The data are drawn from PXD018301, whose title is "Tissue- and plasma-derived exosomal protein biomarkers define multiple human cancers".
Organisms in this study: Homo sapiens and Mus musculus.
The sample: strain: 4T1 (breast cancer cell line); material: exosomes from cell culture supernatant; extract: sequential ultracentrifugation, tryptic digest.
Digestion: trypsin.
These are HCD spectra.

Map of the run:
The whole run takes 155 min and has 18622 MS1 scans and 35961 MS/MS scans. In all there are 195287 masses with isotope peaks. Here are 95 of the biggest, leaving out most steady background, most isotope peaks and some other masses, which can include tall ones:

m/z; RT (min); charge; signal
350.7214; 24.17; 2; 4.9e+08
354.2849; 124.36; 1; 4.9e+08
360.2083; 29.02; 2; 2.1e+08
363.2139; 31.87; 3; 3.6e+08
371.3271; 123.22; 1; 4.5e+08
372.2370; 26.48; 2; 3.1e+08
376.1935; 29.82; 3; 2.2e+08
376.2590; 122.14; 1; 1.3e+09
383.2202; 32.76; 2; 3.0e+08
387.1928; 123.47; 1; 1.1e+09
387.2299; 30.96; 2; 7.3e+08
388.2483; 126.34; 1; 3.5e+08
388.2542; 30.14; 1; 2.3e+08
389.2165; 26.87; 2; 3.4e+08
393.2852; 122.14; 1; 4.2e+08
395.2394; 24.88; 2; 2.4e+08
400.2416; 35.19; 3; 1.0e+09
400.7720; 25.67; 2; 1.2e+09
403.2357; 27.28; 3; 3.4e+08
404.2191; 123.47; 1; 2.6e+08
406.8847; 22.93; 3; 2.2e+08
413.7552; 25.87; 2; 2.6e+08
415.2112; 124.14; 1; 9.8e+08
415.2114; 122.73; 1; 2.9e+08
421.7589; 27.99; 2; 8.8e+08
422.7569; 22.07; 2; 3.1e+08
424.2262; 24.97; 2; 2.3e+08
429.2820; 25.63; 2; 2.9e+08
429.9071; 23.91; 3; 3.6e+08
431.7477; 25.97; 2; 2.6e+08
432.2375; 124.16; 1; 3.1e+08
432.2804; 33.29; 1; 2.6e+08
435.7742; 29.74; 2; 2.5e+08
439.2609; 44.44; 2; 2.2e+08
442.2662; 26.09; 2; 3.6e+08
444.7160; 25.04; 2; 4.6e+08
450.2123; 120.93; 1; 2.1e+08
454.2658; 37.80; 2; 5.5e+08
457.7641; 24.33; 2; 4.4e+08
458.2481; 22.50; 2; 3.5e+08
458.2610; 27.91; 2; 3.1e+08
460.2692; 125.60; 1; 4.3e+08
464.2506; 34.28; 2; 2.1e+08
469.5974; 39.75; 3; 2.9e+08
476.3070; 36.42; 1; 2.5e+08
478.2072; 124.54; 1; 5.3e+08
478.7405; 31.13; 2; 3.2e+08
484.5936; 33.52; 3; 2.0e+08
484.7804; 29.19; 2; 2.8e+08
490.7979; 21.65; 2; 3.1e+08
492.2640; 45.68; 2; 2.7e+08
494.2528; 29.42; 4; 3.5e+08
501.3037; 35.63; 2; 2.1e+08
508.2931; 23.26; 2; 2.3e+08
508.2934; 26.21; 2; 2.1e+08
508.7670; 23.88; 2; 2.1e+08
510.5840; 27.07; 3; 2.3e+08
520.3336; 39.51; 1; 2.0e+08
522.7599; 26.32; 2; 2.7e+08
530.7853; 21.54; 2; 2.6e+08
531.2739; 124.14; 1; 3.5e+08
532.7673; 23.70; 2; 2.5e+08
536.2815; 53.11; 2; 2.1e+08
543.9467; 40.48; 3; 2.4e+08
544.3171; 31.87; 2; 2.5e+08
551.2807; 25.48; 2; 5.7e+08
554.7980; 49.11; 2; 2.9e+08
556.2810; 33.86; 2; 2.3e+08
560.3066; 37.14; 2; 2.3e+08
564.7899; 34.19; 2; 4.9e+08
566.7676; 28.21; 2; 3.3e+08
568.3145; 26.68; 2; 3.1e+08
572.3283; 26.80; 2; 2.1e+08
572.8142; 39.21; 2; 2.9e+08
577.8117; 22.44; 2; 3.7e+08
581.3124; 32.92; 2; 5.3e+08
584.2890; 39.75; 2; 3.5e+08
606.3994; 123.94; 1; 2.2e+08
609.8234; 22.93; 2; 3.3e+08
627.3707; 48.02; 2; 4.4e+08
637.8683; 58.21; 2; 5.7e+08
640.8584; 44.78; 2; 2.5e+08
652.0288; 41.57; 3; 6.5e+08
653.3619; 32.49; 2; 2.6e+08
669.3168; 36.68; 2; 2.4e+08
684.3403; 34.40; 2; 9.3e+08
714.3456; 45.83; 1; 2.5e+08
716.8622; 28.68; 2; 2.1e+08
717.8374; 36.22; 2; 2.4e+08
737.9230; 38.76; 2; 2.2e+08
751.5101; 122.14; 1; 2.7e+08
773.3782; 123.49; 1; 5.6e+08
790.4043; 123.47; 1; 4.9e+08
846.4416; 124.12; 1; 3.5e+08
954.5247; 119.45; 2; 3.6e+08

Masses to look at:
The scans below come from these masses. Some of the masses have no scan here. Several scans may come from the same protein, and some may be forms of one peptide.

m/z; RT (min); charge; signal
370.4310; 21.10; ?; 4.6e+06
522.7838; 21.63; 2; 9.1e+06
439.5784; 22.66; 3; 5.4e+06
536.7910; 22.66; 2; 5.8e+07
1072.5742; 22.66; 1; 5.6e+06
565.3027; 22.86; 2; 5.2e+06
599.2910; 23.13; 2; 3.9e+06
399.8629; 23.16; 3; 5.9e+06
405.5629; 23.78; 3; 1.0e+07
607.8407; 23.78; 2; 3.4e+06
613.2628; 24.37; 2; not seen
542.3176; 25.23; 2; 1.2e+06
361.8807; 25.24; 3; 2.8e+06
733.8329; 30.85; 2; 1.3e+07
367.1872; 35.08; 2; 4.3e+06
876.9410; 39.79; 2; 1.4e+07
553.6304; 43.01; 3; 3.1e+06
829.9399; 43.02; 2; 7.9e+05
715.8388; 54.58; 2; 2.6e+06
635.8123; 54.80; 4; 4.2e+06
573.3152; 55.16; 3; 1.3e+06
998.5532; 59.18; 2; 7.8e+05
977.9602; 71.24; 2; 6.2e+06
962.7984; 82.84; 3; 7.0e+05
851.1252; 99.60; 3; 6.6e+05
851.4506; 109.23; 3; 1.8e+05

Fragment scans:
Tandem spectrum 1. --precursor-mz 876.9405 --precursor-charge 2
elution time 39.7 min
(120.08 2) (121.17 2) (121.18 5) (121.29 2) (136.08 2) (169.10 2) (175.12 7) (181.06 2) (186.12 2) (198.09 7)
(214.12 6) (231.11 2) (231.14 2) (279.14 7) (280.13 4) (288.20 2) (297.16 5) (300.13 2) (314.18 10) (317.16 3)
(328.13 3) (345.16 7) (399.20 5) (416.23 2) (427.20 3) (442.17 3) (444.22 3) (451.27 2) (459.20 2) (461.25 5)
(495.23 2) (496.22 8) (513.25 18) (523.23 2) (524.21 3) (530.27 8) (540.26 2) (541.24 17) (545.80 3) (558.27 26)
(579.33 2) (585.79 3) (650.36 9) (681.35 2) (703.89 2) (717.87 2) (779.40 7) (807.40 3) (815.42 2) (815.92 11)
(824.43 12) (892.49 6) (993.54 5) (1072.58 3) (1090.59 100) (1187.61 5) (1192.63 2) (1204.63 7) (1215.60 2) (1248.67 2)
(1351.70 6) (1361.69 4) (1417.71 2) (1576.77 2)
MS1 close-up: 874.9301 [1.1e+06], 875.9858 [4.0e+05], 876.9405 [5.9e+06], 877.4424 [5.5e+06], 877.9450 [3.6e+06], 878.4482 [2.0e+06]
What it could be: no reliable match

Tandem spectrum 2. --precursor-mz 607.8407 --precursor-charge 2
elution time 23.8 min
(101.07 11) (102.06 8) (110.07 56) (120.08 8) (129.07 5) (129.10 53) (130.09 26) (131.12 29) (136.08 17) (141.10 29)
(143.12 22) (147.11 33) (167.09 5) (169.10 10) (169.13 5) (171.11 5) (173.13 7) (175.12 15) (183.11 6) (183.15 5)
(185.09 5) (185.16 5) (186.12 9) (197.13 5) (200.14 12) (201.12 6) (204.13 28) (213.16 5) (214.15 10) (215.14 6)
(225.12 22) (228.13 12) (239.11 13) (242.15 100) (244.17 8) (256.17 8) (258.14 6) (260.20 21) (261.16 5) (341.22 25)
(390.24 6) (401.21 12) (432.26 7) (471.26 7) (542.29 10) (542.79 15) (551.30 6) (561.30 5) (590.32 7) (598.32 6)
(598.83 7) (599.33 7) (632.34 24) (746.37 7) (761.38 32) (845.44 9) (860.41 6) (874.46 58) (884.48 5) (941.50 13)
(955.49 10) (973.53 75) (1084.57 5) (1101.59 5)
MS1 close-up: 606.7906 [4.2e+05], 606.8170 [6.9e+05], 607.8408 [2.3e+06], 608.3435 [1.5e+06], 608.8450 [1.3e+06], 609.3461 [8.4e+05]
What it could be:
1) IQVLEAEREK [very high]
Explained peaks:
(101.07 11) [Q immonium] (102.06 8) [E immonium] (110.07 56) [none] (120.08 8) [none] (129.07 5) [none] (129.10 53) [y1-H2O] (130.09 26) [y1-NH3] (131.12 29) [none] (136.08 17) [none] (141.10 29) [none]
(143.12 22) [none] (147.11 33) [y1] (167.09 5) [none] (169.10 10) [none] (169.13 5) [none] (171.11 5) [none] (173.13 7) [none] (175.12 15) [none] (183.11 6) [none] (183.15 5) [none]
(185.09 5) [none] (185.16 5) [internal VL-CO] (186.12 9) [none] (197.13 5) [none] (200.14 12) [internal QV-CO] (201.12 6) [none] (204.13 28) [none] (213.16 5) [internal VL] (214.15 10) [a2] (215.14 6) [none]
(225.12 22) [b2-NH3] (228.13 12) [internal QV] (239.11 13) [none] (242.15 100) [b2] (244.17 8) [none] (256.17 8) [none] (258.14 6) [y2-H2O] (260.20 21) [none] (261.16 5) [none] (341.22 25) [b3]
(390.24 6) [none] (401.21 12) [none] (432.26 7) [y3] (471.26 7) [none] (542.29 10) [y9-H2O^2] (542.79 15) [y9-NH3^2] (551.30 6) [y9^2] (561.30 5) [y4] (590.32 7) [none] (598.32 6) [none]
(598.83 7) [prec-H2O^2] (599.33 7) [prec-NH3^2] (632.34 24) [y5] (746.37 7) [none] (761.38 32) [y6] (845.44 9) [none] (860.41 6) [none] (874.46 58) [y7] (884.48 5) [none] (941.50 13) [none]
(955.49 10) [none] (973.53 75) [y8] (1084.57 5) [y9-NH3] (1101.59 5) [y9]

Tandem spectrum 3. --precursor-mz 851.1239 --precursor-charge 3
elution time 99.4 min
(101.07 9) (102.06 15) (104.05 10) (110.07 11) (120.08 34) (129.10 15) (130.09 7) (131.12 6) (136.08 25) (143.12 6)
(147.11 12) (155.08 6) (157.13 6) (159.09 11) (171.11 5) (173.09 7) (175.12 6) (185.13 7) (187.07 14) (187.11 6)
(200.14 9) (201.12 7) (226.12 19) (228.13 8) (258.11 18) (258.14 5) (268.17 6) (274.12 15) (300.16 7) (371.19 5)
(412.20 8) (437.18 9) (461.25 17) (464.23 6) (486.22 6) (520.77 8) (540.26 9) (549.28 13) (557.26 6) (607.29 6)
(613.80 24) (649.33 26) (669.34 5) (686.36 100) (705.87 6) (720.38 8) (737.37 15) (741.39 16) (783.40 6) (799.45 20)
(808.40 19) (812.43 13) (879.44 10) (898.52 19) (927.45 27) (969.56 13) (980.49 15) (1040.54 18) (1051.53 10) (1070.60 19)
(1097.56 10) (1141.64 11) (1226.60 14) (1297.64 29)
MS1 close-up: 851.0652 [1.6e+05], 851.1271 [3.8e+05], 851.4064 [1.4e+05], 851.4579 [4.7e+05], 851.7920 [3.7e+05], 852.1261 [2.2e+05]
What it could be:
1) DVQREIADLGEALATAVIPQWQK [very high]
Explained peaks:
(101.07 9) [Q immonium] (102.06 15) [E immonium] (104.05 10) [none] (110.07 11) [none] (120.08 34) [none] (129.10 15) [y1-H2O] (130.09 7) [y1-NH3] (131.12 6) [none] (136.08 25) [none] (143.12 6) [internal LG-CO]
(147.11 12) [y1] (155.08 6) [internal AT-H2O] (157.13 6) [internal IA-CO] (159.09 11) [W immonium] (171.11 5) [internal LG] (173.09 7) [internal AT] (175.12 6) [none] (185.13 7) [internal IA] (187.07 14) [internal AD] (187.11 6) [a2]
(200.14 9) [internal VQ-CO] (201.12 7) [none] (226.12 19) [internal PQ] (228.13 8) [internal VQ] (258.11 18) [internal GEA] (258.14 5) [y2-NH3] (268.17 6) [none] (274.12 15) [none] (300.16 7) [internal IAD] (371.19 5) [internal LGEA]
(412.20 8) [internal PQW] (437.18 9) [none] (461.25 17) [y3] (464.23 6) [b8^2] (486.22 6) [none] (520.77 8) [b9^2] (540.26 9) [internal PQWQ] (549.28 13) [b10^2] (557.26 6) [none] (607.29 6) [none]
(613.80 24) [b11^2] (649.33 26) [b12^2] (669.34 5) [y5-NH3] (686.36 100) [y5] (705.87 6) [b13^2] (720.38 8) [none] (737.37 15) [none] (741.39 16) [b6] (783.40 6) [b15-NH3^2] (799.45 20) [y6]
(808.40 19) [none] (812.43 13) [b7] (879.44 10) [none] (898.52 19) [y7] (927.45 27) [b8] (969.56 13) [y8] (980.49 15) [none] (1040.54 18) [b9] (1051.53 10) [none] (1070.60 19) [y9]
(1097.56 10) [b10] (1141.64 11) [y10] (1226.60 14) [b11] (1297.64 29) [b12]

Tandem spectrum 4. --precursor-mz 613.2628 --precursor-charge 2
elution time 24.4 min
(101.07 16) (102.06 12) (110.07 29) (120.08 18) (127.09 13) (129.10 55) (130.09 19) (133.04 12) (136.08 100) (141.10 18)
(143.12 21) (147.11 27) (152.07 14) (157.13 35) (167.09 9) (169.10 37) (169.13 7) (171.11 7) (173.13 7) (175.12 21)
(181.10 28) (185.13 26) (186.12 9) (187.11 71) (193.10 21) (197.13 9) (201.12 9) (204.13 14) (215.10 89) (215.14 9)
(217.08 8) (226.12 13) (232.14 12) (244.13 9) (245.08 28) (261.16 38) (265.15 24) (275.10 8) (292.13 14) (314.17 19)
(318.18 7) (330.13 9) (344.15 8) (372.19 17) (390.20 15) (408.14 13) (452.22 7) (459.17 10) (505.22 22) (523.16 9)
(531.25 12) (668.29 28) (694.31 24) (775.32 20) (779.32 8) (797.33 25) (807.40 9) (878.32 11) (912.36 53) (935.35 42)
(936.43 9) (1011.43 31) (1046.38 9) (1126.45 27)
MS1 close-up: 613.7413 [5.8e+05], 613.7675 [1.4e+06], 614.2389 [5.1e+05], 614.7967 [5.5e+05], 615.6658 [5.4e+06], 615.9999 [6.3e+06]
What it could be:
1) VDVDEYDENK [very high]
Explained peaks:
(101.07 16) [none] (102.06 12) [E immonium] (110.07 29) [none] (120.08 18) [none] (127.09 13) [none] (129.10 55) [y1-H2O] (130.09 19) [y1-NH3] (133.04 12) [none] (136.08 100) [Y immonium] (141.10 18) [none]
(143.12 21) [none] (147.11 27) [y1] (152.07 14) [none] (157.13 35) [none] (167.09 9) [none] (169.10 37) [none] (169.13 7) [none] (171.11 7) [none] (173.13 7) [none] (175.12 21) [none]
(181.10 28) [none] (185.13 26) [none] (186.12 9) [none] (187.11 71) [a2] (193.10 21) [none] (197.13 9) [none] (201.12 9) [none] (204.13 14) [none] (215.10 89) [b2] (215.14 9) [none]
(217.08 8) [internal DE-CO] (226.12 13) [none] (232.14 12) [none] (244.13 9) [y2-NH3] (245.08 28) [internal DE] (261.16 38) [y2] (265.15 24) [none] (275.10 8) [none] (292.13 14) [none] (314.17 19) [b3]
(318.18 7) [none] (330.13 9) [internal DVD] (344.15 8) [internal VDE] (372.19 17) [y3-H2O] (390.20 15) [y3] (408.14 13) [internal DEY] (452.22 7) [none] (459.17 10) [internal DVDE] (505.22 22) [y4] (523.16 9) [none]
(531.25 12) [none] (668.29 28) [y5] (694.31 24) [none] (775.32 20) [none] (779.32 8) [y6-H2O] (797.33 25) [y6] (807.40 9) [none] (878.32 11) [none] (912.36 53) [y7] (935.35 42) [none]
(936.43 9) [none] (1011.43 31) [y8] (1046.38 9) [none] (1126.45 27) [y9]

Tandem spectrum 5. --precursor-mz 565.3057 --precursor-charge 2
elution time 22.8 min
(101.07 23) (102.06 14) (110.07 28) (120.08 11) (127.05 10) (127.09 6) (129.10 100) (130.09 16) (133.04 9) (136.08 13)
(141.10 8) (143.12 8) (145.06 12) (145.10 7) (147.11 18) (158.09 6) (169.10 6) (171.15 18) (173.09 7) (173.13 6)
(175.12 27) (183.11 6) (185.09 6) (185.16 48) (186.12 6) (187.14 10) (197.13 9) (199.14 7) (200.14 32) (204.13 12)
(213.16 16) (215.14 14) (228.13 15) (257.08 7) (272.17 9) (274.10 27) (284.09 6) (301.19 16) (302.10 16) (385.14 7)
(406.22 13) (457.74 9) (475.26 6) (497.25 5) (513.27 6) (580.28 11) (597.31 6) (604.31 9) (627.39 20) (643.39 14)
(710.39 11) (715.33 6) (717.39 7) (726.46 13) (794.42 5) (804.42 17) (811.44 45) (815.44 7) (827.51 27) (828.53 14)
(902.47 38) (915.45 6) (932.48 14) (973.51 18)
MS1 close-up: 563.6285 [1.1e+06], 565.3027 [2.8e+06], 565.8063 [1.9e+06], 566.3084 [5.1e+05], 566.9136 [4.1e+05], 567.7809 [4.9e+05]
What it could be:
1) (+57.02)-VASGDLQVQR [moderate]
Explained peaks:
(101.07 23) [Q immonium] (102.06 14) [none] (110.07 28) [none] (120.08 11) [none] (127.05 10) [none] (127.09 6) [none] (129.10 100) [a1] (130.09 16) [none] (133.04 9) [none] (136.08 13) [none]
(141.10 8) [none] (143.12 8) [none] (145.06 12) [none] (145.10 7) [none] (147.11 18) [none] (158.09 6) [y1-NH3] (169.10 6) [none] (171.15 18) [none] (173.09 7) [none] (173.13 6) [none]
(175.12 27) [y1] (183.11 6) [none] (185.09 6) [none] (185.16 48) [none] (186.12 6) [none] (187.14 10) [none] (197.13 9) [none] (199.14 7) [none] (200.14 32) [a2] (204.13 12) [none]
(213.16 16) [none] (215.14 14) [none] (228.13 15) [b2] (257.08 7) [none] (272.17 9) [none] (274.10 27) [none] (284.09 6) [none] (301.19 16) [none] (302.10 16) [none] (385.14 7) [none]
(406.22 13) [none] (457.74 9) [none] (475.26 6) [none] (497.25 5) [none] (513.27 6) [none] (580.28 11) [none] (597.31 6) [none] (604.31 9) [none] (627.39 20) [none] (643.39 14) [y5]
(710.39 11) [none] (715.33 6) [none] (717.39 7) [none] (726.46 13) [none] (794.42 5) [none] (804.42 17) [none] (811.44 45) [none] (815.44 7) [y7] (827.51 27) [none] (828.53 14) [none]
(902.47 38) [y8] (915.45 6) [none] (932.48 14) [none] (973.51 18) [y9]

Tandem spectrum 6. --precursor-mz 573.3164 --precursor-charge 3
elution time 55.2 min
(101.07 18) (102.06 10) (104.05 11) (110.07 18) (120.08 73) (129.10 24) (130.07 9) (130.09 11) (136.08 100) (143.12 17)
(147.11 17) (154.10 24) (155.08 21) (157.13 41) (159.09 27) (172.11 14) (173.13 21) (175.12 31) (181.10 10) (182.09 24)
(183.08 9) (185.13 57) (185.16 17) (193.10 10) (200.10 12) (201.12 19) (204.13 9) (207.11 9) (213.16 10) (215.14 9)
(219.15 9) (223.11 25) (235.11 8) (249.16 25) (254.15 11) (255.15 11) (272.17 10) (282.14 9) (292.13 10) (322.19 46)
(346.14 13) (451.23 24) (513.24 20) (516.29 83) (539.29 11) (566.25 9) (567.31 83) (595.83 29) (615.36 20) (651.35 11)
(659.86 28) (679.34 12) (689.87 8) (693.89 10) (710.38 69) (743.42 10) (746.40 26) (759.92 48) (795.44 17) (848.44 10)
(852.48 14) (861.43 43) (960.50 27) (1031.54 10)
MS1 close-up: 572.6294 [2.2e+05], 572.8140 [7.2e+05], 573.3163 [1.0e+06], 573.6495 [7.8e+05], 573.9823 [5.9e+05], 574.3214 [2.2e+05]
What it could be:
1) QAVTQLRLELDEFR [high]
Explained peaks:
(101.07 18) [a1] (102.06 10) [E immonium] (104.05 11) [none] (110.07 18) [none] (120.08 73) [F immonium] (129.10 24) [none] (130.07 9) [none] (130.09 11) [none] (136.08 100) [none] (143.12 17) [none]
(147.11 17) [none] (154.10 24) [none] (155.08 21) [none] (157.13 41) [none] (159.09 27) [none] (172.11 14) [a2] (173.13 21) [none] (175.12 31) [y1] (181.10 10) [none] (182.09 24) [b2-H2O]
(183.08 9) [b2-NH3] (185.13 57) [none] (185.16 17) [none] (193.10 10) [none] (200.10 12) [b2] (201.12 19) [none] (204.13 9) [none] (207.11 9) [none] (213.16 10) [none] (215.14 9) [none]
(219.15 9) [none] (223.11 25) [none] (235.11 8) [none] (249.16 25) [none] (254.15 11) [none] (255.15 11) [none] (272.17 10) [none] (282.14 9) [b3-NH3] (292.13 10) [none] (322.19 46) [y2]
(346.14 13) [none] (451.23 24) [y3] (513.24 20) [none] (516.29 83) [none] (539.29 11) [y8^2] (566.25 9) [y4] (567.31 83) [prec-H2O^3] (595.83 29) [y9^2] (615.36 20) [none] (651.35 11) [y10-NH3^2]
(659.86 28) [y10^2] (679.34 12) [y5] (689.87 8) [b12-H2O^2] (693.89 10) [none] (710.38 69) [y11^2] (743.42 10) [none] (746.40 26) [none] (759.92 48) [y12^2] (795.44 17) [y13^2] (848.44 10) [none]
(852.48 14) [none] (861.43 43) [none] (960.50 27) [none] (1031.54 10) [none]

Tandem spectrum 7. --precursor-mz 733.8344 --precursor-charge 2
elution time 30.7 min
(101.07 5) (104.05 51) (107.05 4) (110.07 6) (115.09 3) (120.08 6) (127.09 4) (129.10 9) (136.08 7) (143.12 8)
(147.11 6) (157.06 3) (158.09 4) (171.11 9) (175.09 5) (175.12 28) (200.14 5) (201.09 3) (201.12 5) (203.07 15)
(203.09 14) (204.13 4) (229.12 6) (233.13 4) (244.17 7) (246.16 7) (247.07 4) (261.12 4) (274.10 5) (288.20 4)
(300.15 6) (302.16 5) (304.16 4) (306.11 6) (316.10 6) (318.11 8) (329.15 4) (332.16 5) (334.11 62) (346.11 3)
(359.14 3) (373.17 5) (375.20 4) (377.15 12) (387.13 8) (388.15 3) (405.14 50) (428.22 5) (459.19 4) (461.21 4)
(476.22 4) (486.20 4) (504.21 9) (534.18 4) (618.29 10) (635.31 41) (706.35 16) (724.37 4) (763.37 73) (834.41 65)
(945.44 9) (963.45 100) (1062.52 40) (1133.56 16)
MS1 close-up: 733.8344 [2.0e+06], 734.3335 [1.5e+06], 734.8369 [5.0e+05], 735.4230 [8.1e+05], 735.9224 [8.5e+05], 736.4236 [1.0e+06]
What it could be:
1) SDMAVEAGAPYAER [very high]
Explained peaks:
(101.07 5) [none] (104.05 51) [M immonium] (107.05 4) [none] (110.07 6) [none] (115.09 3) [none] (120.08 6) [none] (127.09 4) [none] (129.10 9) [none] (136.08 7) [Y immonium] (143.12 8) [internal AV-CO]
(147.11 6) [none] (157.06 3) [none] (158.09 4) [y1-NH3] (171.11 9) [internal AV] (175.09 5) [internal MA-CO] (175.12 28) [y1] (200.14 5) [none] (201.09 3) [internal EA] (201.12 5) [internal VE-CO] (203.07 15) [b2]
(203.09 14) [internal MA] (204.13 4) [none] (229.12 6) [internal VE] (233.13 4) [internal PY-CO] (244.17 7) [none] (246.16 7) [none] (247.07 4) [internal DM] (261.12 4) [internal PY] (274.10 5) [none] (288.20 4) [none]
(300.15 6) [internal AVE] (302.16 5) [none] (304.16 4) [y2] (306.11 6) [a3] (316.10 6) [b3-H2O] (318.11 8) [internal DMA] (329.15 4) [internal EAGA] (332.16 5) [internal APY] (334.11 62) [b3] (346.11 3) [none]
(359.14 3) [none] (373.17 5) [none] (375.20 4) [y3] (377.15 12) [a4] (387.13 8) [b4-H2O] (388.15 3) [none] (405.14 50) [b4] (428.22 5) [none] (459.19 4) [none] (461.21 4) [internal PYAE]
(476.22 4) [none] (486.20 4) [b5-H2O] (504.21 9) [b5] (534.18 4) [none] (618.29 10) [y5-NH3] (635.31 41) [y5] (706.35 16) [y6] (724.37 4) [none] (763.37 73) [y7] (834.41 65) [y8]
(945.44 9) [y9-H2O] (963.45 100) [y9] (1062.52 40) [y10] (1133.56 16) [y11]

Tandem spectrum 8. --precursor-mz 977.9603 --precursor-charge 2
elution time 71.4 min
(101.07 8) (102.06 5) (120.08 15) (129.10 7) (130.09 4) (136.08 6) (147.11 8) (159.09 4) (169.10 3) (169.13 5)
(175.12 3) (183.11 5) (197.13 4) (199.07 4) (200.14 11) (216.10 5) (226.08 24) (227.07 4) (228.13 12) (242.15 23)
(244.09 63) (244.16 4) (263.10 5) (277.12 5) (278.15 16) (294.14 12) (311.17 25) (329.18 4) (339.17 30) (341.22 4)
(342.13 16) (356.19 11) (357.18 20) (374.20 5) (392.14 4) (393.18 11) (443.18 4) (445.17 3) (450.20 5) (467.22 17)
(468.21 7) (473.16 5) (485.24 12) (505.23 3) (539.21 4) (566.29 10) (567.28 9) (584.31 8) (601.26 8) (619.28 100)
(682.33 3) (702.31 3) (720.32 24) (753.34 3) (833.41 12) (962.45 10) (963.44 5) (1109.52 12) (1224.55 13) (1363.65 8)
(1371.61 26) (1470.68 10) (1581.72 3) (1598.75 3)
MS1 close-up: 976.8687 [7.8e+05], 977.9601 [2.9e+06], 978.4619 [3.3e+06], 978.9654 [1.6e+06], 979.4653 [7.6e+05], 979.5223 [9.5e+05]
What it could be:
1) ENIQVFEFELPSEDMK [moderate]
2) ENIQVFEFELSPEDMK [very low]
Explained peaks (first sequence):
(101.07 8) [Q immonium] (102.06 5) [a1] (120.08 15) [F immonium] (129.10 7) [y1-H2O] (130.09 4) [y1-NH3] (136.08 6) [none] (147.11 8) [y1] (159.09 4) [none] (169.10 3) [none] (169.13 5) [none]
(175.12 3) [none] (183.11 5) [none] (197.13 4) [none] (199.07 4) [none] (200.14 11) [internal NI-CO] (216.10 5) [a2] (226.08 24) [b2-H2O] (227.07 4) [b2-NH3] (228.13 12) [internal NI] (242.15 23) [internal IQ]
(244.09 63) [b2] (244.16 4) [none] (263.10 5) [none] (277.12 5) [internal FE] (278.15 16) [y2] (294.14 12) [none] (311.17 25) [none] (329.18 4) [a3] (339.17 30) [b3-H2O] (341.22 4) [internal IQV]
(342.13 16) [none] (356.19 11) [internal NIQ] (357.18 20) [b3] (374.20 5) [none] (392.14 4) [none] (393.18 11) [y3] (443.18 4) [none] (445.17 3) [none] (450.20 5) [none] (467.22 17) [b4-H2O]
(468.21 7) [b4-NH3] (473.16 5) [none] (485.24 12) [b4] (505.23 3) [none] (539.21 4) [none] (566.29 10) [b5-H2O] (567.28 9) [b5-NH3] (584.31 8) [b5] (601.26 8) [none] (619.28 100) [none]
(682.33 3) [none] (702.31 3) [none] (720.32 24) [none] (753.34 3) [none] (833.41 12) [none] (962.45 10) [none] (963.44 5) [none] (1109.52 12) [none] (1224.55 13) [y10] (1363.65 8) [none]
(1371.61 26) [y11] (1470.68 10) [y12] (1581.72 3) [y13-NH3] (1598.75 3) [y13]

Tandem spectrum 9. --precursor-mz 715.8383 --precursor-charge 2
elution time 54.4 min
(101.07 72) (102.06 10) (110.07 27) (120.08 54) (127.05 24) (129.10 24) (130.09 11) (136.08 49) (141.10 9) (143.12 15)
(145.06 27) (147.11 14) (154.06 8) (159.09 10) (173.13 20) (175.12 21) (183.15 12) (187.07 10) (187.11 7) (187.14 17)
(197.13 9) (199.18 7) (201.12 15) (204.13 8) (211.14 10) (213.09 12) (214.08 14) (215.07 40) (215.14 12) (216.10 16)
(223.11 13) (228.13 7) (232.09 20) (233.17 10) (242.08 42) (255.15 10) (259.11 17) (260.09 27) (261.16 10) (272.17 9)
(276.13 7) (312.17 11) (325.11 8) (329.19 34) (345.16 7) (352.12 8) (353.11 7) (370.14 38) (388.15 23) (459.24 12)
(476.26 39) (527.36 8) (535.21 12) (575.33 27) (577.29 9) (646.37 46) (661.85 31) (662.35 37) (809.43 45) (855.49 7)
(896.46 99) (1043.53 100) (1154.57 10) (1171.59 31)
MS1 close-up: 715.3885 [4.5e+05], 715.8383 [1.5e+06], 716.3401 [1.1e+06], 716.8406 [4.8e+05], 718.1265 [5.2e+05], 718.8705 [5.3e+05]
What it could be:
1) (+57.02)-DSQFSYAVFGPR [moderate]
2) D(+57.02)SQFSYAVFGPR [very low]
Explained peaks (first sequence):
(101.07 72) [Q immonium] (102.06 10) [none] (110.07 27) [none] (120.08 54) [F immonium] (127.05 24) [none] (129.10 24) [none] (130.09 11) [none] (136.08 49) [Y immonium] (141.10 9) [none] (143.12 15) [none]
(145.06 27) [a1] (147.11 14) [none] (154.06 8) [none] (159.09 10) [none] (173.13 20) [none] (175.12 21) [y1] (183.15 12) [none] (187.07 10) [none] (187.11 7) [none] (187.14 17) [none]
(197.13 9) [none] (199.18 7) [none] (201.12 15) [none] (204.13 8) [none] (211.14 10) [none] (213.09 12) [none] (214.08 14) [none] (215.07 40) [none] (215.14 12) [none] (216.10 16) [internal SQ]
(223.11 13) [none] (228.13 7) [none] (232.09 20) [a2] (233.17 10) [none] (242.08 42) [b2-H2O] (255.15 10) [y2-NH3] (259.11 17) [none] (260.09 27) [b2] (261.16 10) [none] (272.17 9) [y2]
(276.13 7) [internal QF] (312.17 11) [y3-NH3] (325.11 8) [none] (329.19 34) [y3] (345.16 7) [none] (352.12 8) [none] (353.11 7) [none] (370.14 38) [b3-H2O] (388.15 23) [b3] (459.24 12) [y4-NH3]
(476.26 39) [y4] (527.36 8) [none] (535.21 12) [b4] (575.33 27) [y5] (577.29 9) [y10-H2O^2] (646.37 46) [y6] (661.85 31) [none] (662.35 37) [none] (809.43 45) [y7] (855.49 7) [none]
(896.46 99) [y8] (1043.53 100) [y9] (1154.57 10) [y10-NH3] (1171.59 31) [y10]

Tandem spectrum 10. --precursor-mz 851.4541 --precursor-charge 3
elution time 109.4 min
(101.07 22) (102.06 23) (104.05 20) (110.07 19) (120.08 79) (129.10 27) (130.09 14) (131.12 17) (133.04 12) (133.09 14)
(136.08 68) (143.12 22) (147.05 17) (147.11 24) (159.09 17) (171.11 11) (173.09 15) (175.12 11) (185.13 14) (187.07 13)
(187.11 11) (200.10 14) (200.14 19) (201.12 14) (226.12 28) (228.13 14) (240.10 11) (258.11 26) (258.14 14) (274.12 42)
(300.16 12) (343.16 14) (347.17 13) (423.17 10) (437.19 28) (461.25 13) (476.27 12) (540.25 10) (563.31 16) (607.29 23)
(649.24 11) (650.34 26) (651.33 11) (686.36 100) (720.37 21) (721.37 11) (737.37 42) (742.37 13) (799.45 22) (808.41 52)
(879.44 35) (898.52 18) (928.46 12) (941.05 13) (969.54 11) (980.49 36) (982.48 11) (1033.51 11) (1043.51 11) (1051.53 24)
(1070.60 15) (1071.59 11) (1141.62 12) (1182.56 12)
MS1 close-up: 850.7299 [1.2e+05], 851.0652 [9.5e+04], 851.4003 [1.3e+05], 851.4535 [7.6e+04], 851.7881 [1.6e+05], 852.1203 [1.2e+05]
What it could be:
1) DVQR(+0.98)EIADLGEALATAVIPQWQK [low]
Explained peaks:
(101.07 22) [Q immonium] (102.06 23) [E immonium] (104.05 20) [none] (110.07 19) [none] (120.08 79) [none] (129.10 27) [y1-H2O] (130.09 14) [y1-NH3] (131.12 17) [none] (133.04 12) [none] (133.09 14) [none]
(136.08 68) [none] (143.12 22) [none] (147.05 17) [none] (147.11 24) [y1] (159.09 17) [W immonium] (171.11 11) [none] (173.09 15) [none] (175.12 11) [none] (185.13 14) [none] (187.07 13) [none]
(187.11 11) [a2] (200.10 14) [none] (200.14 19) [none] (201.12 14) [none] (226.12 28) [none] (228.13 14) [none] (240.10 11) [internal GEA-H2O] (258.11 26) [internal GEA] (258.14 14) [y2-NH3] (274.12 42) [none]
(300.16 12) [internal IAD] (343.16 14) [b3] (347.17 13) [none] (423.17 10) [none] (437.19 28) [none] (461.25 13) [y3] (476.27 12) [none] (540.25 10) [internal PQWQ] (563.31 16) [none] (607.29 23) [none]
(649.24 11) [none] (650.34 26) [none] (651.33 11) [none] (686.36 100) [y5] (720.37 21) [none] (721.37 11) [none] (737.37 42) [none] (742.37 13) [b6] (799.45 22) [y6] (808.41 52) [none]
(879.44 35) [none] (898.52 18) [y7] (928.46 12) [none] (941.05 13) [none] (969.54 11) [y8] (980.49 36) [none] (982.48 11) [none] (1033.51 11) [none] (1043.51 11) [none] (1051.53 24) [none]
(1070.60 15) [y9] (1071.59 11) [none] (1141.62 12) [y10] (1182.56 12) [none]

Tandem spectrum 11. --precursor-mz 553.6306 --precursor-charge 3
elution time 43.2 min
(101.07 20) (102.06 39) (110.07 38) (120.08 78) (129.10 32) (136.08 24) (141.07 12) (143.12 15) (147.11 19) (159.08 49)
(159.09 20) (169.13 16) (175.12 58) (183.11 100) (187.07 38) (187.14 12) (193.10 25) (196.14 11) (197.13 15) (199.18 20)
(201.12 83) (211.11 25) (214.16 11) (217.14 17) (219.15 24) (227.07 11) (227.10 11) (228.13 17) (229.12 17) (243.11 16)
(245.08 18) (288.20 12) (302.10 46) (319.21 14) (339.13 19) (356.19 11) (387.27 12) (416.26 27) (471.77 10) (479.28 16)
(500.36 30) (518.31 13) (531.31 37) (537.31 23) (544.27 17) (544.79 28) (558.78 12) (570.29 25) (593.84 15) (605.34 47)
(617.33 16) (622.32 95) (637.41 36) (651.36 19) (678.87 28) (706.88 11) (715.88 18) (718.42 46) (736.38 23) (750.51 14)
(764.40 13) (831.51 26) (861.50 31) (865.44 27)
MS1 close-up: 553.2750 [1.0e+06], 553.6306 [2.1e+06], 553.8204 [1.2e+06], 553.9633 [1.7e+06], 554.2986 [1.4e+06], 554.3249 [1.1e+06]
What it could be:
1) EVEDLNQLLSSQRK [very high]
Explained peaks:
(101.07 20) [Q immonium] (102.06 39) [a1] (110.07 38) [none] (120.08 78) [none] (129.10 32) [y1-H2O] (136.08 24) [none] (141.07 12) [none] (143.12 15) [none] (147.11 19) [y1] (159.08 49) [none]
(159.09 20) [none] (169.13 16) [none] (175.12 58) [none] (183.11 100) [none] (187.07 38) [none] (187.14 12) [none] (193.10 25) [none] (196.14 11) [none] (197.13 15) [none] (199.18 20) [none]
(201.12 83) [a2] (211.11 25) [b2-H2O] (214.16 11) [none] (217.14 17) [none] (219.15 24) [none] (227.07 11) [none] (227.10 11) [none] (228.13 17) [none] (229.12 17) [b2] (243.11 16) [none]
(245.08 18) [none] (288.20 12) [none] (302.10 46) [none] (319.21 14) [none] (339.13 19) [none] (356.19 11) [internal LNQ] (387.27 12) [none] (416.26 27) [y7^2] (471.77 10) [y8-NH3^2] (479.28 16) [none]
(500.36 30) [none] (518.31 13) [y4] (531.31 37) [none] (537.31 23) [y9^2] (544.27 17) [none] (544.79 28) [none] (558.78 12) [none] (570.29 25) [none] (593.84 15) [y10^2] (605.34 47) [y5]
(617.33 16) [none] (622.32 95) [none] (637.41 36) [none] (651.36 19) [y11^2] (678.87 28) [none] (706.88 11) [y12-H2O^2] (715.88 18) [y12^2] (718.42 46) [y6] (736.38 23) [none] (750.51 14) [none]
(764.40 13) [none] (831.51 26) [y7] (861.50 31) [none] (865.44 27) [none]

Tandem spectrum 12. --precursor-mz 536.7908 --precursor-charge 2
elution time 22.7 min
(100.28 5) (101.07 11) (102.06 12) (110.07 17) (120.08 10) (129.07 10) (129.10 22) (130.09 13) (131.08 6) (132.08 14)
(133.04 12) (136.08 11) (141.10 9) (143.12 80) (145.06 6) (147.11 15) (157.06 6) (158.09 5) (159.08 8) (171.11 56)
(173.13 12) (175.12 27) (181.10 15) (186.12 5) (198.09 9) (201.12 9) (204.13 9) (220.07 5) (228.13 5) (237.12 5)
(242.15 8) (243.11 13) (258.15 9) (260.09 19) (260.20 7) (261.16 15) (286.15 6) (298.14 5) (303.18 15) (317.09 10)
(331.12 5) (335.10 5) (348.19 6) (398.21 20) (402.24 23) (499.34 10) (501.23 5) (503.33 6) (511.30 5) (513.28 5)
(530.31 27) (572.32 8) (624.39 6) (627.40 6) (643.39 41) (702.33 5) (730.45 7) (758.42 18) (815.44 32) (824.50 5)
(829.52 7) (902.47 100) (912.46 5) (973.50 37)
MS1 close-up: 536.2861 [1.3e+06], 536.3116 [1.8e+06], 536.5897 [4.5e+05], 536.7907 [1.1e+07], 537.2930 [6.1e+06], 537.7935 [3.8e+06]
What it could be:
1) VASGDLQVQR [very high]
Explained peaks:
(100.28 5) [none] (101.07 11) [Q immonium] (102.06 12) [none] (110.07 17) [none] (120.08 10) [none] (129.07 10) [none] (129.10 22) [none] (130.09 13) [none] (131.08 6) [internal AS-CO] (132.08 14) [none]
(133.04 12) [none] (136.08 11) [none] (141.10 9) [none] (143.12 80) [a2] (145.06 6) [internal SG] (147.11 15) [none] (157.06 6) [none] (158.09 5) [y1-NH3] (159.08 8) [internal AS] (171.11 56) [b2]
(173.13 12) [none] (175.12 27) [y1] (181.10 15) [none] (186.12 5) [none] (198.09 9) [none] (201.12 9) [none] (204.13 9) [none] (220.07 5) [none] (228.13 5) [internal QV] (237.12 5) [none]
(242.15 8) [internal LQ] (243.11 13) [none] (258.15 9) [b3] (260.09 19) [internal SGD] (260.20 7) [none] (261.16 15) [none] (286.15 6) [y2-NH3] (298.14 5) [none] (303.18 15) [y2] (317.09 10) [none]
(331.12 5) [internal ASGD] (335.10 5) [none] (348.19 6) [none] (398.21 20) [none] (402.24 23) [y3] (499.34 10) [none] (501.23 5) [none] (503.33 6) [none] (511.30 5) [none] (513.28 5) [y4-NH3]
(530.31 27) [y4] (572.32 8) [none] (624.39 6) [none] (627.40 6) [none] (643.39 41) [y5] (702.33 5) [none] (730.45 7) [none] (758.42 18) [y6] (815.44 32) [y7] (824.50 5) [none]
(829.52 7) [none] (902.47 100) [y8] (912.46 5) [none] (973.50 37) [y9]

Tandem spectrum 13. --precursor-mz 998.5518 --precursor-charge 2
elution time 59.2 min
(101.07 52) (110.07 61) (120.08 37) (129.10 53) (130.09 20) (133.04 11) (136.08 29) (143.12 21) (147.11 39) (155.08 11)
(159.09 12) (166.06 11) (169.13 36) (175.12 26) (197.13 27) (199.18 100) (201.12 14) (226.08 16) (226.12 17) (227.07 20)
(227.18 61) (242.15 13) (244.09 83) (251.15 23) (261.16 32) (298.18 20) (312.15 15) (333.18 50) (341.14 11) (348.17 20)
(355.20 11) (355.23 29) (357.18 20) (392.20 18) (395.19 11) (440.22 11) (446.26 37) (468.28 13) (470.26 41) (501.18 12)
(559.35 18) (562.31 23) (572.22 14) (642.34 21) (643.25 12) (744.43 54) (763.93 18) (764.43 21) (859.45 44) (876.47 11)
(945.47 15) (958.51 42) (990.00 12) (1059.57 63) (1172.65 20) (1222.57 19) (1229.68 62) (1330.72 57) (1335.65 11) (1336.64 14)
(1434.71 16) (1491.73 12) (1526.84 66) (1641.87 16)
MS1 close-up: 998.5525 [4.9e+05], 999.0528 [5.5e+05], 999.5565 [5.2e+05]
What it could be:
1) LIQDPVTGITVT(+27.99)GQIIGDK [moderate]
Explained peaks:
(101.07 52) [Q immonium] (110.07 61) [none] (120.08 37) [none] (129.10 53) [y1-H2O] (130.09 20) [y1-NH3] (133.04 11) [none] (136.08 29) [none] (143.12 21) [none] (147.11 39) [y1] (155.08 11) [none]
(159.09 12) [none] (166.06 11) [none] (169.13 36) [none] (175.12 26) [none] (197.13 27) [none] (199.18 100) [a2] (201.12 14) [none] (226.08 16) [none] (226.12 17) [none] (227.07 20) [none]
(227.18 61) [b2] (242.15 13) [none] (244.09 83) [none] (251.15 23) [none] (261.16 32) [none] (298.18 20) [internal PVT] (312.15 15) [internal DPV] (333.18 50) [none] (341.14 11) [internal QDP] (348.17 20) [none]
(355.20 11) [internal PVTG] (355.23 29) [b3] (357.18 20) [internal IQD] (392.20 18) [none] (395.19 11) [none] (440.22 11) [internal QDPV] (446.26 37) [none] (468.28 13) [internal PVTGI] (470.26 41) [b4] (501.18 12) [none]
(559.35 18) [none] (562.31 23) [none] (572.22 14) [none] (642.34 21) [none] (643.25 12) [none] (744.43 54) [none] (763.93 18) [y15^2] (764.43 21) [y15^2+i] (859.45 44) [y8] (876.47 11) [y17-H2O^2]
(945.47 15) [none] (958.51 42) [none] (990.00 12) [none] (1059.57 63) [y10] (1172.65 20) [y11] (1222.57 19) [none] (1229.68 62) [y12] (1330.72 57) [y13] (1335.65 11) [none] (1336.64 14) [none]
(1434.71 16) [none] (1491.73 12) [none] (1526.84 66) [y15] (1641.87 16) [y16]

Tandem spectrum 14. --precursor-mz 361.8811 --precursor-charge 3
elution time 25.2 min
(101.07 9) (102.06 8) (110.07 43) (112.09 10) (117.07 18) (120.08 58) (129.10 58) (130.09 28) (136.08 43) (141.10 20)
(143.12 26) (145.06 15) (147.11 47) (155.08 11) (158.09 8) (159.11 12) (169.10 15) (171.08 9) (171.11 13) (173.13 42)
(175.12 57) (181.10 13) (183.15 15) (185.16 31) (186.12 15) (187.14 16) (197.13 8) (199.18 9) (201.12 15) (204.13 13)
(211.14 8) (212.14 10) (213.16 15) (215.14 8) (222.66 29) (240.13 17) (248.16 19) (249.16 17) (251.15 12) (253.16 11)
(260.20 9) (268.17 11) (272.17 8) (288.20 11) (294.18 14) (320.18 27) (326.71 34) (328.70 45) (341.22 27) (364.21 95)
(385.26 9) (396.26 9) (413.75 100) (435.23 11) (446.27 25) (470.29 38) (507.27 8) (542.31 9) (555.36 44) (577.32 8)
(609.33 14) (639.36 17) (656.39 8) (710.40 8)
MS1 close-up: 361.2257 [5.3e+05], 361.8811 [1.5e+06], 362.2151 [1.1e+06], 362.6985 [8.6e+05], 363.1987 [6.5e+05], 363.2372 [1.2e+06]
What it could be:
1) GSLVAPDRLR [very high]
Explained peaks:
(101.07 9) [none] (102.06 8) [none] (110.07 43) [none] (112.09 10) [R-NH3 immonium] (117.07 18) [a2] (120.08 58) [none] (129.10 58) [none] (130.09 28) [none] (136.08 43) [none] (141.10 20) [none]
(143.12 26) [none] (145.06 15) [b2] (147.11 47) [none] (155.08 11) [none] (158.09 8) [y1-NH3] (159.11 12) [none] (169.10 15) [none] (171.08 9) [none] (171.11 13) [none] (173.13 42) [none]
(175.12 57) [y1] (181.10 13) [none] (183.15 15) [none] (185.16 31) [none] (186.12 15) [none] (187.14 16) [none] (197.13 8) [none] (199.18 9) [none] (201.12 15) [none] (204.13 13) [none]
(211.14 8) [none] (212.14 10) [none] (213.16 15) [none] (215.14 8) [none] (222.66 29) [y3^2] (240.13 17) [b3-H2O] (248.16 19) [none] (249.16 17) [none] (251.15 12) [none] (253.16 11) [none]
(260.20 9) [none] (268.17 11) [internal VAP] (272.17 8) [none] (288.20 11) [y2] (294.18 14) [none] (320.18 27) [y5-NH3^2] (326.71 34) [none] (328.70 45) [y5^2] (341.22 27) [none] (364.21 95) [y6^2]
(385.26 9) [none] (396.26 9) [none] (413.75 100) [y7^2] (435.23 11) [none] (446.27 25) [none] (470.29 38) [y8^2] (507.27 8) [none] (542.31 9) [y4-NH3] (555.36 44) [none] (577.32 8) [none]
(609.33 14) [none] (639.36 17) [y5-NH3] (656.39 8) [y5] (710.40 8) [y6-NH3]

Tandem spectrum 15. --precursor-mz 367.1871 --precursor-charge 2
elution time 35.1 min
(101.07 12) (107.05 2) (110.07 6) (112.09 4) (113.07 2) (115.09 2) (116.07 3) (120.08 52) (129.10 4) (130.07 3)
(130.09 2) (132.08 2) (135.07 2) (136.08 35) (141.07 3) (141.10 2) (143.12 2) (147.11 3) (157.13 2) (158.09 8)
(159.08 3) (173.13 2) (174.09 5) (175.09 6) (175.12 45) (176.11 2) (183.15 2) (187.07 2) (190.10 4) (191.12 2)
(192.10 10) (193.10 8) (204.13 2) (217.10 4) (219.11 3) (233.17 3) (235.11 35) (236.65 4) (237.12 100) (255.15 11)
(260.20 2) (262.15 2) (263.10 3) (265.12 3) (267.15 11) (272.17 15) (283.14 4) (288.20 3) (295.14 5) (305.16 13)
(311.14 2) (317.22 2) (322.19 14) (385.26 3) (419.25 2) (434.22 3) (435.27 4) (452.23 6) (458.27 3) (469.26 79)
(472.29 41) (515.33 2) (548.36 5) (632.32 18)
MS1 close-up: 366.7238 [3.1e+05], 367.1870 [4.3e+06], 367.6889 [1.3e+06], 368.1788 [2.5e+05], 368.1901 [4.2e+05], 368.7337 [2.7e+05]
What it could be: no reliable match

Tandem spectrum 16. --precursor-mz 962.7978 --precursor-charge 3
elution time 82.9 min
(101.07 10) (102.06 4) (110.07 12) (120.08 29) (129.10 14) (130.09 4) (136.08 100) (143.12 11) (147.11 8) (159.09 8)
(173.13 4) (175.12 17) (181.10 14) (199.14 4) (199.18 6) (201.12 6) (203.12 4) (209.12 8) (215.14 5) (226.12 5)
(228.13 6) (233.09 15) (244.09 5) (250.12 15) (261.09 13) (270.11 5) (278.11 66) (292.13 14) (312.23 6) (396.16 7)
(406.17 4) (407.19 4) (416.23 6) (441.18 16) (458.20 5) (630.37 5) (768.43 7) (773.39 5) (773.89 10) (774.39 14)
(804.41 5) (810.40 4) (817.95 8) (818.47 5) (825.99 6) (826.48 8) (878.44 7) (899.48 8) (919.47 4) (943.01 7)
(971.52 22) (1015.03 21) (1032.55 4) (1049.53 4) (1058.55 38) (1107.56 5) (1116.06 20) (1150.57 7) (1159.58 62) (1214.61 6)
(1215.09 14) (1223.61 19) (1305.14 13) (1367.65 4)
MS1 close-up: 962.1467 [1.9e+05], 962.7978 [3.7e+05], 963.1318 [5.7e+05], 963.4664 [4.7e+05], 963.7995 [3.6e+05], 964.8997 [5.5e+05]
What it could be:
1) YNYQSDSSGSYVFEC(+57.02)TVATVLALRR [very high]
Explained peaks:
(101.07 10) [Q immonium] (102.06 4) [E immonium] (110.07 12) [none] (120.08 29) [F immonium] (129.10 14) [none] (130.09 4) [none] (136.08 100) [Y immonium] (143.12 11) [none] (147.11 8) [none] (159.09 8) [none]
(173.13 4) [internal TV-CO] (175.12 17) [y1] (181.10 14) [none] (199.14 4) [none] (199.18 6) [none] (201.12 6) [internal TV] (203.12 4) [none] (209.12 8) [none] (215.14 5) [none] (226.12 5) [none]
(228.13 6) [none] (233.09 15) [none] (244.09 5) [none] (250.12 15) [a2] (261.09 13) [b2-NH3] (270.11 5) [none] (278.11 66) [b2] (292.13 14) [internal YQ] (312.23 6) [none] (396.16 7) [none]
(406.17 4) [internal NYQ] (407.19 4) [internal GSYV] (416.23 6) [none] (441.18 16) [b3] (458.20 5) [none] (630.37 5) [y11^2] (768.43 7) [y13^2] (773.39 5) [none] (773.89 10) [none] (774.39 14) [none]
(804.41 5) [none] (810.40 4) [none] (817.95 8) [y14^2] (818.47 5) [none] (825.99 6) [none] (826.48 8) [none] (878.44 7) [none] (899.48 8) [y15^2] (919.47 4) [none] (943.01 7) [y16^2]
(971.52 22) [y17^2] (1015.03 21) [y18^2] (1032.55 4) [none] (1049.53 4) [none] (1058.55 38) [y19^2] (1107.56 5) [none] (1116.06 20) [y20^2] (1150.57 7) [y21-H2O^2] (1159.58 62) [y21^2] (1214.61 6) [y22-H2O^2]
(1215.09 14) [y22-NH3^2] (1223.61 19) [y22^2] (1305.14 13) [y23^2] (1367.65 4) [none]

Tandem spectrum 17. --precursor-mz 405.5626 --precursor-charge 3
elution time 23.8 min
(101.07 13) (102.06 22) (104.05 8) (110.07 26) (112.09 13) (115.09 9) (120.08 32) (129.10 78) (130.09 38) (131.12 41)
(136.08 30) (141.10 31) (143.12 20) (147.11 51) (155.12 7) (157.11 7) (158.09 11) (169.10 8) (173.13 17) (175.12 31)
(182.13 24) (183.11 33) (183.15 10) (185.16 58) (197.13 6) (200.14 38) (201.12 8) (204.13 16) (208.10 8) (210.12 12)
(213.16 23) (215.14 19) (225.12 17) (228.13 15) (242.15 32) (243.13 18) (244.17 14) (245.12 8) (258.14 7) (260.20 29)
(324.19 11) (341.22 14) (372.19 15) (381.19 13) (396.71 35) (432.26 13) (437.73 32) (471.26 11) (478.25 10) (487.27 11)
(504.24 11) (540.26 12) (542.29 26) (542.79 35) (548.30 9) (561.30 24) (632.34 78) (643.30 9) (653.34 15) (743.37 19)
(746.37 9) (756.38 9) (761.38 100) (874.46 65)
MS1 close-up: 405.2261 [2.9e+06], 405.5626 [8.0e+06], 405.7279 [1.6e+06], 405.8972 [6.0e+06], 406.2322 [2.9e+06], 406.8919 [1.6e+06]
The same neutral mass as scan 2, in a different charge state and at about the same time. Shared peaks include scan 2's b2, b3, y1, y3, y4, y5, y6 and y7.
What it could be:
1) IQVLEAEREK [very high]
Explained peaks:
(101.07 13) [Q immonium] (102.06 22) [E immonium] (104.05 8) [none] (110.07 26) [none] (112.09 13) [R-NH3 immonium] (115.09 9) [none] (120.08 32) [none] (129.10 78) [y1-H2O] (130.09 38) [y1-NH3] (131.12 41) [none]
(136.08 30) [none] (141.10 31) [none] (143.12 20) [none] (147.11 51) [y1] (155.12 7) [none] (157.11 7) [none] (158.09 11) [none] (169.10 8) [none] (173.13 17) [none] (175.12 31) [none]
(182.13 24) [none] (183.11 33) [none] (183.15 10) [none] (185.16 58) [internal VL-CO] (197.13 6) [none] (200.14 38) [internal QV-CO] (201.12 8) [none] (204.13 16) [none] (208.10 8) [none] (210.12 12) [none]
(213.16 23) [internal VL] (215.14 19) [internal LE-CO] (225.12 17) [b2-NH3] (228.13 15) [internal QV] (242.15 32) [b2] (243.13 18) [internal LE] (244.17 14) [none] (245.12 8) [none] (258.14 7) [y2-H2O] (260.20 29) [none]
(324.19 11) [b3-NH3] (341.22 14) [b3] (372.19 15) [y6-H2O^2] (381.19 13) [y6^2] (396.71 35) [none] (432.26 13) [y3] (437.73 32) [y7^2] (471.26 11) [none] (478.25 10) [none] (487.27 11) [y8^2]
(504.24 11) [none] (540.26 12) [none] (542.29 26) [y9-H2O^2] (542.79 35) [y9-NH3^2] (548.30 9) [none] (561.30 24) [y4] (632.34 78) [y5] (643.30 9) [none] (653.34 15) [none] (743.37 19) [y6-H2O]
(746.37 9) [none] (756.38 9) [none] (761.38 100) [y6] (874.46 65) [y7]

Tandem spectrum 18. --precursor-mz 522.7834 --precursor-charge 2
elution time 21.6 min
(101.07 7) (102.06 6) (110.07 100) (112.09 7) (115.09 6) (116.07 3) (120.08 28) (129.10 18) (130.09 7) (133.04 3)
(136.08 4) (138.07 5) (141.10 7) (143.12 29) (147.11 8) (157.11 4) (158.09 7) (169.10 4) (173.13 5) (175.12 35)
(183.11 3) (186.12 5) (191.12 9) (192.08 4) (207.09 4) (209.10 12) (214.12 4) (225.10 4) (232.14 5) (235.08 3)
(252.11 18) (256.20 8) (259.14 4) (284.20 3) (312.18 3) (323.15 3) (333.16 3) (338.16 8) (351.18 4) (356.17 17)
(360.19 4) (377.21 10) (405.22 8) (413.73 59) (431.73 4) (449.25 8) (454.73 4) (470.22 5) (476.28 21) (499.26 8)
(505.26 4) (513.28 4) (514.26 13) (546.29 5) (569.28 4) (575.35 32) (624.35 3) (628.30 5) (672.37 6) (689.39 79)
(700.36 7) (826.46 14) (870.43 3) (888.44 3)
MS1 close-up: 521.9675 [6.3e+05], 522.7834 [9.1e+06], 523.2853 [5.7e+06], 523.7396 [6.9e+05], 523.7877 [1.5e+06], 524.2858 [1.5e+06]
What it could be:
1) FAHNVVTTR [very high]
Explained peaks:
(101.07 7) [none] (102.06 6) [none] (110.07 100) [H immonium] (112.09 7) [R-NH3 immonium] (115.09 6) [none] (116.07 3) [none] (120.08 28) [F immonium] (129.10 18) [none] (130.09 7) [none] (133.04 3) [none]
(136.08 4) [none] (138.07 5) [none] (141.10 7) [none] (143.12 29) [none] (147.11 8) [none] (157.11 4) [y1-H2O] (158.09 7) [y1-NH3] (169.10 4) [none] (173.13 5) [none] (175.12 35) [y1]
(183.11 3) [none] (186.12 5) [internal NV-CO] (191.12 9) [a2] (192.08 4) [none] (207.09 4) [none] (209.10 12) [internal AH] (214.12 4) [internal NV] (225.10 4) [none] (232.14 5) [none] (235.08 3) [none]
(252.11 18) [internal HN] (256.20 8) [none] (259.14 4) [y2-NH3] (284.20 3) [none] (312.18 3) [none] (323.15 3) [internal AHN] (333.16 3) [none] (338.16 8) [b3-H2O] (351.18 4) [internal HNV] (356.17 17) [b3]
(360.19 4) [y3-NH3] (377.21 10) [y3] (405.22 8) [y7-NH3^2] (413.73 59) [y7^2] (431.73 4) [none] (449.25 8) [y8^2] (454.73 4) [none] (470.22 5) [b4] (476.28 21) [y4] (499.26 8) [none]
(505.26 4) [none] (513.28 4) [none] (514.26 13) [none] (546.29 5) [none] (569.28 4) [b5] (575.35 32) [y5] (624.35 3) [none] (628.30 5) [none] (672.37 6) [y6-NH3] (689.39 79) [y6]
(700.36 7) [none] (826.46 14) [y7] (870.43 3) [none] (888.44 3) [none]

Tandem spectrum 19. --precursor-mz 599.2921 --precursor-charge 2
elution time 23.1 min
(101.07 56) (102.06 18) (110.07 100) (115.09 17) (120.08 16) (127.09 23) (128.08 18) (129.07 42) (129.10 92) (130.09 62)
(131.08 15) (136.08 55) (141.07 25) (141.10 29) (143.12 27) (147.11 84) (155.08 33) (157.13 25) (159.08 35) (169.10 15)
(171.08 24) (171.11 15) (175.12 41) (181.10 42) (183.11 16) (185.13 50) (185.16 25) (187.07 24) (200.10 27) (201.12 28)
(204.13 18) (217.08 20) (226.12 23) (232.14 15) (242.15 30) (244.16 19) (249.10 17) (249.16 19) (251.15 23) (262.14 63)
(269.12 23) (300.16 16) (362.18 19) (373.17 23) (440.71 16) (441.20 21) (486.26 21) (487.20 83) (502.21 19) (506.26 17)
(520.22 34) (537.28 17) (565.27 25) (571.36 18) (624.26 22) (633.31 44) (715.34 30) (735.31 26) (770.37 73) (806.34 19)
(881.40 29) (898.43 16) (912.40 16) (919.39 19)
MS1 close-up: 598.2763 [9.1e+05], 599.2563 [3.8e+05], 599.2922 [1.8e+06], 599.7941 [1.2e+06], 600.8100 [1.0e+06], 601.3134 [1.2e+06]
What it could be:
1) ADIQHLEEDK [very high]
Explained peaks:
(101.07 56) [Q immonium] (102.06 18) [E immonium] (110.07 100) [H immonium] (115.09 17) [none] (120.08 16) [none] (127.09 23) [none] (128.08 18) [none] (129.07 42) [none] (129.10 92) [y1-H2O] (130.09 62) [y1-NH3]
(131.08 15) [none] (136.08 55) [none] (141.07 25) [none] (141.10 29) [none] (143.12 27) [none] (147.11 84) [y1] (155.08 33) [none] (157.13 25) [none] (159.08 35) [a2] (169.10 15) [none]
(171.08 24) [none] (171.11 15) [none] (175.12 41) [none] (181.10 42) [none] (183.11 16) [none] (185.13 50) [none] (185.16 25) [none] (187.07 24) [b2] (200.10 27) [none] (201.12 28) [none]
(204.13 18) [none] (217.08 20) [none] (226.12 23) [none] (232.14 15) [none] (242.15 30) [none] (244.16 19) [none] (249.10 17) [none] (249.16 19) [none] (251.15 23) [none] (262.14 63) [y2]
(269.12 23) [none] (300.16 16) [b3] (362.18 19) [none] (373.17 23) [y3-H2O] (440.71 16) [y7-H2O^2] (441.20 21) [y7-NH3^2] (486.26 21) [none] (487.20 83) [none] (502.21 19) [y4-H2O] (506.26 17) [y8^2]
(520.22 34) [y4] (537.28 17) [a5] (565.27 25) [b5] (571.36 18) [none] (624.26 22) [none] (633.31 44) [y5] (715.34 30) [none] (735.31 26) [none] (770.37 73) [y6] (806.34 19) [none]
(881.40 29) [y7-NH3] (898.43 16) [y7] (912.40 16) [none] (919.39 19) [none]

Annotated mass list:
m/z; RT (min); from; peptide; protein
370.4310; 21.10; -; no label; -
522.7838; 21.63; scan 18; FAHNVVTTR; Itih3
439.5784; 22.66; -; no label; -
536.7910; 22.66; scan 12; VASGDLQVQR; Igsf8
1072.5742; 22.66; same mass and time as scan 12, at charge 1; VASGDLQVQR; Igsf8
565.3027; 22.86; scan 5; (+57.02)-VASGDLQVQR (uncertain); Igsf8, if the peptide is right
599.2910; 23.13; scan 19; ADIQHLEEDK; Cep55
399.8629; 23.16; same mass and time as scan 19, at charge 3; ADIQHLEEDK; Cep55
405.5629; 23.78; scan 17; IQVLEAEREK; Cep55
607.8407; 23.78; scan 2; IQVLEAEREK; Cep55
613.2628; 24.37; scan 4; VDVDEYDENK; Arpc5
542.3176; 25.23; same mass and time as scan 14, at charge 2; GSLVAPDRLR; Aars1
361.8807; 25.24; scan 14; GSLVAPDRLR; Aars1
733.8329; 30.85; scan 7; SDMAVEAGAPYAER; Igsf8
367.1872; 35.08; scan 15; no label; -
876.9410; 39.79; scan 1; no label; -
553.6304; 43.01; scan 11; EVEDLNQLLSSQRK; Cep55
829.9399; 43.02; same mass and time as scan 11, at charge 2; EVEDLNQLLSSQRK; Cep55
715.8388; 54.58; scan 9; (+57.02)-DSQFSYAVFGPR (uncertain); Igsf8, if the peptide is right
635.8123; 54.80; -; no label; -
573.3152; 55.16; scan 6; QAVTQLRLELDEFR; Cep55
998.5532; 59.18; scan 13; LIQDPVTGITVT(+27.99)GQIIGDK (uncertain); Itih3, if the peptide is right
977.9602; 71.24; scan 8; ENIQVFEFELPSEDMK (uncertain); a variant or close relative of Akr1b1, if the peptide is right
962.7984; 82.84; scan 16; YNYQSDSSGSYVFEC(+57.02)TVATVLALRR; Aars1
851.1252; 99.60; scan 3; DVQREIADLGEALATAVIPQWQK; Aars1
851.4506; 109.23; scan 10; DVQR(+0.98)EIADLGEALATAVIPQWQK (only a guess); Aars1, if the peptide is right

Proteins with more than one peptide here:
- Scans 2, 6, 11, 17 and 19: 4 peptides of Centrosomal protein of 55 kDa (Cep55, Q8BT07). These scans cover residues 63-72, 252-265 and 274-297 of its 462 residues.
- Scans 3, 14 and 16: 3 peptides of Alanine--tRNA ligase, cytoplasmic (Aars1, Q8BGQ7). These scans cover residues 487-511, 626-635 and 790-812 of its 968 residues. Scan 10 may belong here too.
- Scans 7 and 12: 2 peptides of Immunoglobulin superfamily member 8 (Igsf8, Q8R366). These scans cover residues 93-102 and 222-235 of its 611 residues. Scans 5 and 9 may belong here too.